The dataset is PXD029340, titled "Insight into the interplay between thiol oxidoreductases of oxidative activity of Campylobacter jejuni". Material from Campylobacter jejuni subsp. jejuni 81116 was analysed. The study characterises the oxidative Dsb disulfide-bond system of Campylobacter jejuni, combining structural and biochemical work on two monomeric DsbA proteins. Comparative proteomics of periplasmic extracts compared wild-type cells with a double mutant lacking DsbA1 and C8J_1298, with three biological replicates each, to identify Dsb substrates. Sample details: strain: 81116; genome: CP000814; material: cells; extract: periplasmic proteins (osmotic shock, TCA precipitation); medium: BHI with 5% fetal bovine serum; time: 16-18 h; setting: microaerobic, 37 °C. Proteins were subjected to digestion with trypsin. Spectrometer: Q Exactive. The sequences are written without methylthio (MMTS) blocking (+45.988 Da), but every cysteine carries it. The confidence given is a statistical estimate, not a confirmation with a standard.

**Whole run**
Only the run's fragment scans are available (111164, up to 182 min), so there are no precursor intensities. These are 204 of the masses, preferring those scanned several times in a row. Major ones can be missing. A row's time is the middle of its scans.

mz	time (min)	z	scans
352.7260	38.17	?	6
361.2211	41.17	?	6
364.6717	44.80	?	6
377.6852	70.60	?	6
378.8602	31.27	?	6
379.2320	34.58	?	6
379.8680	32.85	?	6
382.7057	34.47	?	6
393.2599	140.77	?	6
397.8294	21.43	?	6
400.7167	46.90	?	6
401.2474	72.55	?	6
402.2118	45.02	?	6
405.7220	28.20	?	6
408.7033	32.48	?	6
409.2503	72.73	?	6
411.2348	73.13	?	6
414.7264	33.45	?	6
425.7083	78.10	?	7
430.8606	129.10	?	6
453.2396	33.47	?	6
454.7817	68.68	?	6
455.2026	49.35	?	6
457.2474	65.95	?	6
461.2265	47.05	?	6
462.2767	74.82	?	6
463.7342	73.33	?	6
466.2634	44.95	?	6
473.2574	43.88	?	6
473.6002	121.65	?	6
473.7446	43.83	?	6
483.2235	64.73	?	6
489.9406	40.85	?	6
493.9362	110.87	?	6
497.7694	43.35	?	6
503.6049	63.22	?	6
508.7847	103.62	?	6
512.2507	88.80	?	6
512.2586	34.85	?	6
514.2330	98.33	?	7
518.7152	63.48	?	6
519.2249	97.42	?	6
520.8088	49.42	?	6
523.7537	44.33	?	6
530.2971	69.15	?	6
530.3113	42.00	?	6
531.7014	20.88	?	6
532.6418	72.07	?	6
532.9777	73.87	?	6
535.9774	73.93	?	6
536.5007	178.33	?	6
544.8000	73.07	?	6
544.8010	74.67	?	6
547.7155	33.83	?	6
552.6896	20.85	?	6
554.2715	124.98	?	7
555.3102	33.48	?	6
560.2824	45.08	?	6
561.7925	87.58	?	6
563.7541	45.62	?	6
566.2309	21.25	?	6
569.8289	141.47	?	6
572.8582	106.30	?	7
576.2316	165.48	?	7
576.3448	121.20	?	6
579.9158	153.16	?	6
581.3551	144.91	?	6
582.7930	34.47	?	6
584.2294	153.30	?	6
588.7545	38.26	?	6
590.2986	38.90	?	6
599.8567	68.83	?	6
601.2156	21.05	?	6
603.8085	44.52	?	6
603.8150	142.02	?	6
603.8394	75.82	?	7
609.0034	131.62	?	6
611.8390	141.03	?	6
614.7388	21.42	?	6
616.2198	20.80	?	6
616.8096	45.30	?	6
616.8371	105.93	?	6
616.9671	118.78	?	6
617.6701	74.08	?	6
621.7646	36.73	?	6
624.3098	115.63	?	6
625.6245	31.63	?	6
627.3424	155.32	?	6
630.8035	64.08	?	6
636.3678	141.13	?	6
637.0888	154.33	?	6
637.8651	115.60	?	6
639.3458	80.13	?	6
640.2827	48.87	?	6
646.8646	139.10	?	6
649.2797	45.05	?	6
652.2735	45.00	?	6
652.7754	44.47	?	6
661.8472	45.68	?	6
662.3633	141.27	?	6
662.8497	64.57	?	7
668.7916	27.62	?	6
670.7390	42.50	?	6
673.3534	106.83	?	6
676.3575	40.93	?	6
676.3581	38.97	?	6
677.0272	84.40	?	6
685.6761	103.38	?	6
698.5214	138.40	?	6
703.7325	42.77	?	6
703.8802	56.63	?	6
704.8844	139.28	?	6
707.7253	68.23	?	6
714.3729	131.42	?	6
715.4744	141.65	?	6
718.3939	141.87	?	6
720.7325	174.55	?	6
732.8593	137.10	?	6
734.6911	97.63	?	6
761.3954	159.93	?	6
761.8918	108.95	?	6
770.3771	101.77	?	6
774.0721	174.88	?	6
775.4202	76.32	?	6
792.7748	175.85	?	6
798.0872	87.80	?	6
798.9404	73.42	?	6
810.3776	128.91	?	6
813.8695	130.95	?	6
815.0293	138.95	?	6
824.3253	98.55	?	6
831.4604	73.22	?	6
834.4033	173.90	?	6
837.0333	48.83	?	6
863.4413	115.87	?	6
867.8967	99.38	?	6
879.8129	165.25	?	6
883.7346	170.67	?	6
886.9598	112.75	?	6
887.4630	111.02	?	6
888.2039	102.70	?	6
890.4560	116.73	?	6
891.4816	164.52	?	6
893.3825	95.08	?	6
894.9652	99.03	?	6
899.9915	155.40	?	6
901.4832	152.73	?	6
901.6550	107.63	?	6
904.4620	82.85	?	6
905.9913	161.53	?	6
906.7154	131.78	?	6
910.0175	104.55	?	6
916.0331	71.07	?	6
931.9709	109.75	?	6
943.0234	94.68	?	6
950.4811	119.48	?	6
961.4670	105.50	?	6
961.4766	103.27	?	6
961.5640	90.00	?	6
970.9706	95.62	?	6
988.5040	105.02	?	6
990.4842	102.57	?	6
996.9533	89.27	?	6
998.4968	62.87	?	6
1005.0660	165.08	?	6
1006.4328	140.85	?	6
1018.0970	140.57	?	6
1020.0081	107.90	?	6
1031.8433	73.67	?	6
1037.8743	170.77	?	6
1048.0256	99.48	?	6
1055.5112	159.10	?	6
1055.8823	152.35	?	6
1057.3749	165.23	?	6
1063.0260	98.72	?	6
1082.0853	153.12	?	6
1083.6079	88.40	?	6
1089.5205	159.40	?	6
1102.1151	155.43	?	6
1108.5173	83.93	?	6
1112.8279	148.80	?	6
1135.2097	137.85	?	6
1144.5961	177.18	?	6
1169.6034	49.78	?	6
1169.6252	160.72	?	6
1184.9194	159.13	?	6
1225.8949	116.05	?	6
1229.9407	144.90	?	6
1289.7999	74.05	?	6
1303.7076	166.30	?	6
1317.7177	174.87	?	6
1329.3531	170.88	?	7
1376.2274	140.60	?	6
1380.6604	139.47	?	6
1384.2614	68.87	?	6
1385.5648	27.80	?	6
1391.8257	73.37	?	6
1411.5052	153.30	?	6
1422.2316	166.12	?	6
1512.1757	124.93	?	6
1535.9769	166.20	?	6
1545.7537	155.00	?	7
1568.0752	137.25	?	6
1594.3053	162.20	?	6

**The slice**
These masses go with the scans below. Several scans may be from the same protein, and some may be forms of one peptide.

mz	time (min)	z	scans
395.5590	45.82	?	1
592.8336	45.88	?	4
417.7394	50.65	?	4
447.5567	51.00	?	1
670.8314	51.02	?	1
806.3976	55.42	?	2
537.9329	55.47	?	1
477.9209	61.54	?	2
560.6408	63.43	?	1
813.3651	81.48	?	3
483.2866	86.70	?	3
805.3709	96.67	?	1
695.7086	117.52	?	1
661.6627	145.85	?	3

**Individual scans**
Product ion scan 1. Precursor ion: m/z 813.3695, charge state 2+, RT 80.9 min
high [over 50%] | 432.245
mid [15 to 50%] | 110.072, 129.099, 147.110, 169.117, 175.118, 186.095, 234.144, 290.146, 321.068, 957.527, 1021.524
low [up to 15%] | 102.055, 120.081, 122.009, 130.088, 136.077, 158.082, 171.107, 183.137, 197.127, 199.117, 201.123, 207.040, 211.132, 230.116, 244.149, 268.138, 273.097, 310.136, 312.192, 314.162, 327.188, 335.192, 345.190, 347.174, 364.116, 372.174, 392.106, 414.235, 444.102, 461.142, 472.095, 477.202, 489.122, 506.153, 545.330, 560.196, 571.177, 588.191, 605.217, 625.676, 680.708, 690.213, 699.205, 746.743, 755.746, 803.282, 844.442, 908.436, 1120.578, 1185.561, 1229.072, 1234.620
Match: CGNANVLTM(ox)DIPTSK
Estimated confidence: almost certain
Source protein: trimethylamine-N-oxide reductase (A0Y03_06175, A0A5Z1K012)
Ions assigned: 122.01: a1 | 130.09: y1-NH3 | 147.11: y1 | 234.14: y2 | 312.19: int IPT | 321.07: b3 | 335.19: y3 | 364.12: int TM(ox)D | 392.11: b4 | 414.24: y4-H2O | 432.25: y4 | 477.20: int LTM(ox)D | 489.12: b5-NH3 | 506.15: b5 | 545.33: y5 | 588.19: b6-NH3 | 605.22: b6 | 844.44: y8-CH4SO | 908.44: y8 | 957.53: y9-CH4SO | 1021.52: y9 | 1120.58: y10 | 1234.62: y11

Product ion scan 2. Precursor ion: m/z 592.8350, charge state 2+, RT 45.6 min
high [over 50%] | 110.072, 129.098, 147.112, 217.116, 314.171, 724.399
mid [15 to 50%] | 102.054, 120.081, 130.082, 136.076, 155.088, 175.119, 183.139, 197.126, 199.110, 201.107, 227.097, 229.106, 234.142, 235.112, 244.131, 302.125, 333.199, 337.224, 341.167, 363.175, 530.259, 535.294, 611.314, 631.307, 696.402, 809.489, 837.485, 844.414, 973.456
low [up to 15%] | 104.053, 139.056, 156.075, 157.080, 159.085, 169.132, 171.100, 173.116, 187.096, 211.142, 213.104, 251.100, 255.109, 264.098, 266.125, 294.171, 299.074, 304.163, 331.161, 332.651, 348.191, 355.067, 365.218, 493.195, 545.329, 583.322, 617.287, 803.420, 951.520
Match: DREPILINSK
Estimated confidence: almost certain
Source protein: trimethylamine-N-oxide reductase (A0Y03_06175, A0A5Z1K012)
Ions assigned: 102.05: imm(E) | 147.11: y1 | 217.12: y2-NH3 | 234.14: y2 | 255.11: b2-NH3 | 331.16: y3-NH3 | 348.19: y3 | 583.32: a5 | 611.31: b5 | 696.40: a6 | 724.40: b6 | 809.49: a7 | 837.49: b7 | 951.52: b8

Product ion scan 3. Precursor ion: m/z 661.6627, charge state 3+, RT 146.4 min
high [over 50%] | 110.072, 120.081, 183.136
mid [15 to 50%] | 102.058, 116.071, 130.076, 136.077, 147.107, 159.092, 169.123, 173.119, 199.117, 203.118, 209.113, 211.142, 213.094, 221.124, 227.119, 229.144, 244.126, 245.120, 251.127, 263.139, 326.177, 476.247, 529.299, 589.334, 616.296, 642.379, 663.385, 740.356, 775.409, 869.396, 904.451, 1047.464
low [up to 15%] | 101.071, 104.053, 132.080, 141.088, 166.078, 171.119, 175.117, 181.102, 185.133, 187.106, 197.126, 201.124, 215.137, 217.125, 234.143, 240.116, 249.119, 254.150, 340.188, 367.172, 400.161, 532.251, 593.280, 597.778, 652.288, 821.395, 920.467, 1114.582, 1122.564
Match: AHPTWFEPIEWLGNASK
Estimated confidence: almost certain
Source protein: trimethylamine-N-oxide reductase (A0Y03_06175, A0A5Z1K012)
Ions assigned: 110.07: imm(H) | 120.08: imm(F) | 159.09: imm(W) | 234.14: y2 | 340.19: int EPI | 476.25: y5 | 589.33: y6 | 593.28: b5 | 740.36: b6 | 775.41: y7 | 869.40: b7 | 904.45: y8 | 1114.58: y10

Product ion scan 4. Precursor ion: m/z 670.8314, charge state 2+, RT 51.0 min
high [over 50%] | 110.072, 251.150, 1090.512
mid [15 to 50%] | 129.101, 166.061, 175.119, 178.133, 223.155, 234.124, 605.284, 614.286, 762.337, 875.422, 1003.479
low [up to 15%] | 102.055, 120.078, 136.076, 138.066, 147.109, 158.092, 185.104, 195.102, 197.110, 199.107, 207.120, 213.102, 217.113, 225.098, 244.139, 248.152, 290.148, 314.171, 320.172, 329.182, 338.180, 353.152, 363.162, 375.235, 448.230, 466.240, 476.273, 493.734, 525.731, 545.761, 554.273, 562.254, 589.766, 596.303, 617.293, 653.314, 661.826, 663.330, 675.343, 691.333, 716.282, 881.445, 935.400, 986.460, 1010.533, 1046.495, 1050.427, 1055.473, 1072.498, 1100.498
Match: LHSQLCHTSLR
Estimated confidence: almost certain
Source protein: trimethylamine-N-oxide reductase (A0Y03_06175, A0A5Z1K012)
Ions assigned: 110.07: imm(H) | 158.09: y1-NH3 | 175.12: y1 | 223.16: a2 | 225.10: int HS | 251.15: b2 | 320.17: b3-H2O | 329.18: int SQL | 338.18: b3 | 375.24: y3 | 448.23: b4-H2O | 466.24: b4 | 493.73: y8-NH3²⁺ | 545.76: y9²⁺ | 605.28: y10-H2O²⁺ | 614.29: y10²⁺ | 661.83: p-H2O²⁺ | 762.34: y6 | 875.42: y7 | 986.46: y8-NH3 | 1003.48: y8 | 1072.50: y9-H2O | 1090.51: y9

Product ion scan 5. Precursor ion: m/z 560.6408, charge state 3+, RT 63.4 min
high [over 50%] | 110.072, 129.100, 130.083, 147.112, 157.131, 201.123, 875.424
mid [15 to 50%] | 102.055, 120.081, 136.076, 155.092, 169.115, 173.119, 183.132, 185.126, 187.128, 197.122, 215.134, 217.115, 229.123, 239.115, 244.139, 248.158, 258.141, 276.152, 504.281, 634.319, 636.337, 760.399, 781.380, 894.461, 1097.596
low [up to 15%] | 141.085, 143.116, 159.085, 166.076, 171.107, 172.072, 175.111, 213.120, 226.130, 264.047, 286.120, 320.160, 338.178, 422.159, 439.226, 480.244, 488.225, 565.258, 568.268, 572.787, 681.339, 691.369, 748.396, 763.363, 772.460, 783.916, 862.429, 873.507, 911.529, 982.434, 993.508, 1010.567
Match: LANGNISHTGLVNIEK
Estimated confidence: almost certain
Source protein: trimethylamine-N-oxide reductase (A0Y03_06175, A0A5Z1K012)
Ions assigned: 102.06: imm(E) | 110.07: imm(H) | 147.11: y1 | 157.13: a2 | 185.13: b2 | 258.14: y2-H2O | 276.15: y2 | 338.18: b4-H2O | 691.37: y13²⁺ | 748.40: y14²⁺ | 772.46: y7 | 783.92: y15²⁺ | 873.51: y8 | 1010.57: y9 | 1097.60: y10

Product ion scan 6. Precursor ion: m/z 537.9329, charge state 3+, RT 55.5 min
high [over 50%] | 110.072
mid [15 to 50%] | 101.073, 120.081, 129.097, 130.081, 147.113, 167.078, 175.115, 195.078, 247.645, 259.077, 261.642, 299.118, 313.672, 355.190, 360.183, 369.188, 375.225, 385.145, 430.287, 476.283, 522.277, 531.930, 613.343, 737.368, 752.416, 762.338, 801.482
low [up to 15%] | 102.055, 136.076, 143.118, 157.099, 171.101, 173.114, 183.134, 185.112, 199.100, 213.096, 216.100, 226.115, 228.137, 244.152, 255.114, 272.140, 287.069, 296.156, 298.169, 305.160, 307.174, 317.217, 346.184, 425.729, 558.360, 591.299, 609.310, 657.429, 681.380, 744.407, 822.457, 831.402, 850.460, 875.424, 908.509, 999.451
Compared with scan 4, this peptide measures about 271.13 Da heavier. Shared peaks include scan 4's y6 and y7. Shifted by that mass: that scan's b2 to 522.28 (b4 here), b3 to 609.31 (b5 here), b4 to 737.37 (b6 here).
Match: DRLHSQLCHTSLR
Estimated confidence: almost certain
Source protein: trimethylamine-N-oxide reductase (A0Y03_06175, A0A5Z1K012)
Ions assigned: 110.07: imm(H) | 261.64: b4²⁺ | 296.16: b5-H2O²⁺ | 298.17: y5-H2O²⁺ | 305.16: b5²⁺ | 307.17: y5²⁺ | 360.18: b6-H2O²⁺ | 369.19: b6²⁺ | 425.73: b7²⁺ | 476.28: y4 | 522.28: b4 | 531.93: p-H2O³⁺ | 591.30: b5-H2O | 609.31: b5 | 613.34: y5 | 737.37: b6 | 762.34: y6 | 822.46: a7 | 850.46: b7 | 875.42: y7 | 999.45: b8

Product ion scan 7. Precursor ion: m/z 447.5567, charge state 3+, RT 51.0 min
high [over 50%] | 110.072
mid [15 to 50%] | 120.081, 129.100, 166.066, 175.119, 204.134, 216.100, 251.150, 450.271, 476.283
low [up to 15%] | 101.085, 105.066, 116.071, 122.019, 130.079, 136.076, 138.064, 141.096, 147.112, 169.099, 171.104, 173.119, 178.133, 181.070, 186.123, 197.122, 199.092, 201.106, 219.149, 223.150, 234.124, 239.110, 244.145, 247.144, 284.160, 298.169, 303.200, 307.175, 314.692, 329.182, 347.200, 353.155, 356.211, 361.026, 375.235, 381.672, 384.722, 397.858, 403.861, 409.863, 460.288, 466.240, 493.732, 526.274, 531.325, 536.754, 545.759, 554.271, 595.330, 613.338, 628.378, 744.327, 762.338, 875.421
Same neutral mass as scan 4, at another charge and at about the same time. Recurring here: scan 4's b2, b4, y1, y3, y6, y7 and y9²⁺.
Match: LHSQLCHTSLR
Estimated confidence: almost certain
Source protein: trimethylamine-N-oxide reductase (A0Y03_06175, A0A5Z1K012)
Ions assigned: 110.07: imm(H) | 175.12: y1 | 251.15: b2 | 298.17: y5-H2O²⁺ | 307.18: y5²⁺ | 329.18: int SQL | 353.16: int HSQ | 375.24: y3 | 381.67: y6²⁺ | 409.86: y10³⁺ | 466.24: b4 | 476.28: y4 | 493.73: y8-NH3²⁺ | 536.75: y9-H2O²⁺ | 545.76: y9²⁺ | 595.33: y5-H2O | 613.34: y5 | 744.33: y6-H2O | 762.34: y6 | 875.42: y7

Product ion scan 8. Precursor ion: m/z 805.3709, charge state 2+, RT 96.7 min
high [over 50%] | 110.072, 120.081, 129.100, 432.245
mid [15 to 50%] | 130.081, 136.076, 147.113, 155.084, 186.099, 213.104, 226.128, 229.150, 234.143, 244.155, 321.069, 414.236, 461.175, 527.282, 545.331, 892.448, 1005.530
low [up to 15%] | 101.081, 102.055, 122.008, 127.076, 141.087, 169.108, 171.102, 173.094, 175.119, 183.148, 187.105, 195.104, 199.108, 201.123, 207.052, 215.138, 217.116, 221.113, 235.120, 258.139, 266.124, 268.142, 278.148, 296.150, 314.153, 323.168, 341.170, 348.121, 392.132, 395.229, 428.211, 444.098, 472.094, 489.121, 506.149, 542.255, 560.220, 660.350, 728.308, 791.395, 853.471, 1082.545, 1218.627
Against scan 1, this peptide measures about 16.00 Da lighter. Shared peaks include scan 1's b3, b5, y1, y2, y4 and y5. Moved by the same mass: scan 1's y8 to 892.45, y9 to 1005.53, y11 to 1218.63.
Match: CGNANVLTMDIPTSK
Estimated confidence: almost certain
Source protein: trimethylamine-N-oxide reductase (A0Y03_06175, A0A5Z1K012)
Ions assigned: 122.01: a1 | 147.11: y1 | 217.12: y2-NH3 | 234.14: y2 | 321.07: b3 | 348.12: int TMD | 414.24: y4-H2O | 432.25: y4 | 489.12: b5-NH3 | 506.15: b5 | 545.33: y5 | 660.35: y6 | 791.40: y7 | 892.45: y8 | 1005.53: y9 | 1218.63: y11

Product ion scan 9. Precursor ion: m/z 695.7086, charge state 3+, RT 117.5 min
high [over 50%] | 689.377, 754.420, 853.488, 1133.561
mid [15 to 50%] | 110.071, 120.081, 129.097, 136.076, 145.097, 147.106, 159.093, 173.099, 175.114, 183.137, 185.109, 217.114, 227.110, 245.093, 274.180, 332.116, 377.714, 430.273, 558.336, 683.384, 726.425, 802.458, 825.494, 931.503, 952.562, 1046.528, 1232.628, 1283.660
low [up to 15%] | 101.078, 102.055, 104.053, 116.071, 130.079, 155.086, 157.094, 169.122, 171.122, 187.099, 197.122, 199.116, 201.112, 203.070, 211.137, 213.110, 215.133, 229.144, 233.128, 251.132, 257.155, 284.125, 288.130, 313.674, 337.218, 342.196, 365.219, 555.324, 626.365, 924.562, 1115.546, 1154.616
Match: RGEVLAGAVVSDEIMQGVVR
Estimated confidence: almost certain
Source protein: trimethylamine-N-oxide reductase (A0Y03_06175, A0A5Z1K012)
Ions assigned: 102.06: imm(E) | 104.05: imm(M) | 213.11: b4-NH3²⁺ | 342.20: b7²⁺ | 377.71: b8²⁺ | 430.27: y4 | 555.32: b5 | 558.34: y5 | 626.37: b6 | 683.38: b7 | 689.38: y6 | 726.43: a8 | 754.42: b8 | 802.46: y7 | 825.49: a9 | 853.49: b9 | 924.56: a10 | 931.50: y8 | 952.56: b10 | 1046.53: y9 | 1115.55: y10-H2O | 1133.56: y10 | 1154.62: b12 | 1232.63: y11 | 1283.66: b13

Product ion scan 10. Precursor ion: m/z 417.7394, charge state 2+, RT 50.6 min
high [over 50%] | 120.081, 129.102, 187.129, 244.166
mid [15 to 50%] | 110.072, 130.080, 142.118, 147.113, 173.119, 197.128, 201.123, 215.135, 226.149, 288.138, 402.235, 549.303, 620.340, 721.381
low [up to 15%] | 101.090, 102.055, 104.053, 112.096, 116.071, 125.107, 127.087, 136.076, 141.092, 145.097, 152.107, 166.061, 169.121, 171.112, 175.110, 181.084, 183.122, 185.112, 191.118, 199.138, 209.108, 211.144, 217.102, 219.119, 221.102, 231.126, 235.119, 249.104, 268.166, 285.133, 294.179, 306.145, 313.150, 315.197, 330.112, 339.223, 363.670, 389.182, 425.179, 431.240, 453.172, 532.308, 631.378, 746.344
Match: LTAFSAPK
Estimated confidence: almost certain
Source protein: trimethylamine-N-oxide reductase (A0Y03_06175, A0A5Z1K012)
Ions assigned: 120.08: imm(F) | 129.10: y1-H2O | 147.11: y1 | 197.13: b2-H2O | 244.17: y2 | 268.17: b3-H2O | 306.15: int AFS | 402.24: y4 | 549.30: y5 | 620.34: y6 | 721.38: y7

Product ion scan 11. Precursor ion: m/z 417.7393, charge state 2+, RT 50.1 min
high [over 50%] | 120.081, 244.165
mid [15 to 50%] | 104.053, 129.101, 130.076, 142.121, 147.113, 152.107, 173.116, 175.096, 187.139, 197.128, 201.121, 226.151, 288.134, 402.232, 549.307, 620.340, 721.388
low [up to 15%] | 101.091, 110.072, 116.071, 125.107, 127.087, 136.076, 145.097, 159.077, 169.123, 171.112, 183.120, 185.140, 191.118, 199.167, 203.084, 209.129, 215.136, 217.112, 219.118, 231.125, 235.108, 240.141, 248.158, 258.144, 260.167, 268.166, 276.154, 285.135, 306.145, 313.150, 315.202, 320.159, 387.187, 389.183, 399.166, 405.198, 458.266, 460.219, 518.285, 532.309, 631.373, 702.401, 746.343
The same precursor as scan 10. Shared peaks include scan 10's y1, y2, y4, y5, y6 and y7.
Match: LTAFSAPK
Estimated confidence: almost certain
Source protein: trimethylamine-N-oxide reductase (A0Y03_06175, A0A5Z1K012)
Ions assigned: 120.08: imm(F) | 129.10: y1-H2O | 147.11: y1 | 159.08: int SA | 197.13: b2-H2O | 215.14: b2 | 235.11: int FS | 244.17: y2 | 268.17: b3-H2O | 288.13: int AFS-H2O | 306.15: int AFS | 315.20: y3 | 320.16: int TAF | 402.23: y4 | 549.31: y5 | 620.34: y6 | 721.39: y7

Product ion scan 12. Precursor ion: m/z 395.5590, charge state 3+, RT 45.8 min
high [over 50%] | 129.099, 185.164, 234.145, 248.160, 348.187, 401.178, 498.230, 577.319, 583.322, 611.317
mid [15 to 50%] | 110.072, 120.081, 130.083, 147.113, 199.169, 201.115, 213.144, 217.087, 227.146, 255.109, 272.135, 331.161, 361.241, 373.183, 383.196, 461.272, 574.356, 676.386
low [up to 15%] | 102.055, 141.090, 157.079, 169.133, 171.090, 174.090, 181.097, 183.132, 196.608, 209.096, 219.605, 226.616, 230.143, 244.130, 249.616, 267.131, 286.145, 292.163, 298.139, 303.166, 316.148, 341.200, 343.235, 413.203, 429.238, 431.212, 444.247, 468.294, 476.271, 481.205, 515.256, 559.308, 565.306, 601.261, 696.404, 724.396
Same neutral mass as scan 2, at another charge and at about the same time. Recurring here: that scan's b5, b6, y1, y2 and y3.
Match: DREPILINSK
Estimated confidence: almost certain
Source protein: trimethylamine-N-oxide reductase (A0Y03_06175, A0A5Z1K012)
Ions assigned: 102.06: imm(E) | 147.11: y1 | 234.15: y2 | 249.62: b4²⁺ | 255.11: b2-NH3 | 272.14: b2 | 331.16: y3-NH3 | 348.19: y3 | 373.18: a3 | 401.18: b3 | 444.25: y4-NH3 | 461.27: y4 | 476.27: b8²⁺ | 481.21: b4-NH3 | 498.23: b4 | 574.36: y5 | 583.32: a5 | 611.32: b5 | 696.40: a6 | 724.40: b6

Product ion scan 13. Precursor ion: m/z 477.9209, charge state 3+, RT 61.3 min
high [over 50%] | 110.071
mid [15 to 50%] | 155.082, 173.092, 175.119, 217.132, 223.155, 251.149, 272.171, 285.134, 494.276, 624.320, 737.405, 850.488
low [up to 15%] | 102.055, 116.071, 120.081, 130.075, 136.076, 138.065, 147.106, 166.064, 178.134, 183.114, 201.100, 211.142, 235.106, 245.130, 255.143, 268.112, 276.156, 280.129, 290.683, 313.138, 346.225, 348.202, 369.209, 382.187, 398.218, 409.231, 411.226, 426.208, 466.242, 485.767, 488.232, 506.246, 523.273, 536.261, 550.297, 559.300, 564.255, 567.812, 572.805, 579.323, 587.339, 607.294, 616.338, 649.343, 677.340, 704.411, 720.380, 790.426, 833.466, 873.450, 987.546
Match: EAPFHLLTNHPR
Estimated confidence: almost certain
Source protein: trimethylamine-N-oxide reductase (A0Y03_06175, A0A5Z1K012)
Ions assigned: 102.06: a1 | 110.07: imm(H) | 120.08: imm(F) | 173.09: a2 | 175.12: y1 | 217.13: int PF-CO | 223.16: int HL-CO | 245.13: int PF | 251.15: int HL | 255.14: y2-NH3 | 272.17: y2 | 280.13: b3-H2O | 285.13: int FH | 369.21: y6²⁺ | 382.19: int PFH | 398.22: int FHL | 409.23: y3 | 411.23: y10³⁺ | 466.24: int LTNH | 485.77: y8-NH3²⁺ | 494.28: y8²⁺ | 506.25: y4-NH3 | 523.27: y4 | 559.30: y9-NH3²⁺ | 564.26: b5-H2O | 567.81: y9²⁺ | 607.29: y5-NH3 | 616.34: y10²⁺ | 624.32: y5 | 677.34: b6-H2O | 720.38: y6-NH3 | 737.41: y6 | 790.43: b7-H2O | 833.47: y7-NH3 | 850.49: y7 | 987.55: y8

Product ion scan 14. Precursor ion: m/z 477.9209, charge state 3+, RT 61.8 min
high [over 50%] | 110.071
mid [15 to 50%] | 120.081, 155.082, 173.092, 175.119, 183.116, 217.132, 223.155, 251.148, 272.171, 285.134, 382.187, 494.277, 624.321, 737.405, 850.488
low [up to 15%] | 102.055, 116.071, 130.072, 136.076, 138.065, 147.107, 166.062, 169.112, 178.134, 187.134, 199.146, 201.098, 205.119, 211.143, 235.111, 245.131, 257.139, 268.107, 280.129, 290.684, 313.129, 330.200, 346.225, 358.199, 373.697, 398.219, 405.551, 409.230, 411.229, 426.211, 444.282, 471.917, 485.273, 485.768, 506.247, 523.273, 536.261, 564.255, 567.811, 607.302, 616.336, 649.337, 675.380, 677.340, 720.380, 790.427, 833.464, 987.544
Same precursor as scan 13. Recurring here: scan 13's y5, y6, y7, y8, y8²⁺, y9²⁺, y10²⁺ and y10³⁺.
Match: EAPFHLLTNHPR
Estimated confidence: almost certain
Source protein: trimethylamine-N-oxide reductase (A0Y03_06175, A0A5Z1K012)
Ions assigned: 102.06: a1 | 110.07: imm(H) | 120.08: imm(F) | 173.09: a2 | 175.12: y1 | 205.12: y3²⁺ | 223.16: int HL-CO | 251.15: int HL | 257.14: int FH-CO | 272.17: y2 | 280.13: b3-H2O | 285.13: int FH | 382.19: int PFH | 398.22: int FHL | 409.23: y3 | 411.23: y10³⁺ | 471.92: p-H2O³⁺ | 485.27: y8-H2O²⁺ | 485.77: y8-NH3²⁺ | 494.28: y8²⁺ | 506.25: y4-NH3 | 523.27: y4 | 564.26: b5-H2O | 567.81: y9²⁺ | 616.34: y10²⁺ | 624.32: y5 | 677.34: b6-H2O | 720.38: y6-NH3 | 737.41: y6 | 790.43: b7-H2O | 833.46: y7-NH3 | 850.49: y7 | 987.54: y8

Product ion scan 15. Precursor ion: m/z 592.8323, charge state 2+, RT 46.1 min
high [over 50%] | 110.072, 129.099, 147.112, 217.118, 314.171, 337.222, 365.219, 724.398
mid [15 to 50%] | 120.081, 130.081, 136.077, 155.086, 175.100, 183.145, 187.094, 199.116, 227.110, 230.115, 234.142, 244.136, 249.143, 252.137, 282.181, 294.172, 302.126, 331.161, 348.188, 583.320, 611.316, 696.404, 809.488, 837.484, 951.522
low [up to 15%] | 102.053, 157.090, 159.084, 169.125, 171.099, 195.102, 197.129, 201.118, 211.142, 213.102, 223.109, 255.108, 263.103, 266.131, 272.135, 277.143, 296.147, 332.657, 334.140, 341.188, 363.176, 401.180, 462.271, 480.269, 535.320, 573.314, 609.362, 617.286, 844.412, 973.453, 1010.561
The same neutral mass as scan 12, at another charge and at about the same time. Recurring here: that scan's b2, b3, b5, b6, y1, y2 and y3.
Match: DREPILINSK
Estimated confidence: almost certain
Source protein: trimethylamine-N-oxide reductase (A0Y03_06175, A0A5Z1K012)
Ions assigned: 147.11: y1 | 217.12: y2-NH3 | 234.14: y2 | 244.14: a2 | 255.11: b2-NH3 | 272.14: b2 | 331.16: y3-NH3 | 348.19: y3 | 401.18: b3 | 535.32: y9²⁺ | 583.32: a5 | 611.32: b5 | 696.40: a6 | 724.40: b6 | 809.49: a7 | 837.48: b7 | 951.52: b8

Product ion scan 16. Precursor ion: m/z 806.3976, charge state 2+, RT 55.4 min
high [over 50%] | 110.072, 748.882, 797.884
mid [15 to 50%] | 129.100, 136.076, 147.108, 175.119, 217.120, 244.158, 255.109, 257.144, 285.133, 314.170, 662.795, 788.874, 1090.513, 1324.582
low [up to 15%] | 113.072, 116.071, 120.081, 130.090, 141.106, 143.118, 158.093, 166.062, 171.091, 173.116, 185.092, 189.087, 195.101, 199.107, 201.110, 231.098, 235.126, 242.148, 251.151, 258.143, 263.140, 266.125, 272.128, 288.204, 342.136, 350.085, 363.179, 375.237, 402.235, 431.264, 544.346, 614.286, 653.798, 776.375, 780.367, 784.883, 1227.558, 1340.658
Against scan 4, this peptide measures about 271.13 Da heavier. Shared peaks include scan 4's y1, y3, y9 and y10²⁺.
Match: DRLHSQLCHTSLR
Estimated confidence: highly likely
Source protein: trimethylamine-N-oxide reductase (A0Y03_06175, A0A5Z1K012)
Ions assigned: 110.07: imm(H) | 158.09: y1-NH3 | 175.12: y1 | 189.09: int TS | 242.15: int QL | 251.15: int LH | 255.11: b2-NH3 | 288.20: y2 | 375.24: y3 | 614.29: y10²⁺ | 653.80: b11-H2O²⁺ | 662.80: b11²⁺ | 748.88: y12²⁺ | 797.88: p-NH3²⁺ | 1090.51: y9 | 1227.56: y10 | 1324.58: b11 | 1340.66: y11

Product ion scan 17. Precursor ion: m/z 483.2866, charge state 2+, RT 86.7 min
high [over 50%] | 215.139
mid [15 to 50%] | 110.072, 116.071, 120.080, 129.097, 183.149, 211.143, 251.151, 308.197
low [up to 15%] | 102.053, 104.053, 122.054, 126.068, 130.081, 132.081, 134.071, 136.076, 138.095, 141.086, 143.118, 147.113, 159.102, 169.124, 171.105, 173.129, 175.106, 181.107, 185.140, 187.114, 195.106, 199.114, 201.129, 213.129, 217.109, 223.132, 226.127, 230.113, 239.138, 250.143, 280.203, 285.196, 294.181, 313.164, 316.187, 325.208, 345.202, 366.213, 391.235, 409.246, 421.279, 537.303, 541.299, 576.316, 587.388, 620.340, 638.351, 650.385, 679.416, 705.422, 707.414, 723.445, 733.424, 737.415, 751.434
Match: no reliable match

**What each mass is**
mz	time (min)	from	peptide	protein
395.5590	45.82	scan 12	DREPILINSK	trimethylamine-N-oxide reductase (A0A5Z1K012)
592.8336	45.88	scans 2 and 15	DREPILINSK	trimethylamine-N-oxide reductase (A0A5Z1K012)
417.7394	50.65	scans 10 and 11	LTAFSAPK	trimethylamine-N-oxide reductase (A0A5Z1K012)
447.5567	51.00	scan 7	LHSQLCHTSLR	trimethylamine-N-oxide reductase (A0A5Z1K012)
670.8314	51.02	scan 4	LHSQLCHTSLR	trimethylamine-N-oxide reductase (A0A5Z1K012)
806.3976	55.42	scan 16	DRLHSQLCHTSLR	trimethylamine-N-oxide reductase (A0A5Z1K012)
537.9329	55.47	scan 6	DRLHSQLCHTSLR	trimethylamine-N-oxide reductase (A0A5Z1K012)
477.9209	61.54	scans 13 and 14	EAPFHLLTNHPR	trimethylamine-N-oxide reductase (A0A5Z1K012)
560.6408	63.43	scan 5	LANGNISHTGLVNIEK	trimethylamine-N-oxide reductase (A0A5Z1K012)
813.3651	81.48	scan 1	CGNANVLTM(ox)DIPTSK	trimethylamine-N-oxide reductase (A0A5Z1K012)
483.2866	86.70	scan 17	unknown	-
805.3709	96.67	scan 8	CGNANVLTMDIPTSK	trimethylamine-N-oxide reductase (A0A5Z1K012)
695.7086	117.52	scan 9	RGEVLAGAVVSDEIMQGVVR	trimethylamine-N-oxide reductase (A0A5Z1K012)
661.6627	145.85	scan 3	AHPTWFEPIEWLGNASK	trimethylamine-N-oxide reductase (A0A5Z1K012)

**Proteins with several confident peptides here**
- Scans 1, 2, 3, 4, 5, 6, 7, 8, 9, 10, 11, 12, 13, 14, 15 and 16: 9 peptides of trimethylamine-N-oxide reductase (A0Y03_06175, A0A5Z1K012). These scans cover residues 678-719, 726-735, 754-773, 790-820 and 828-835 of its 838 residues.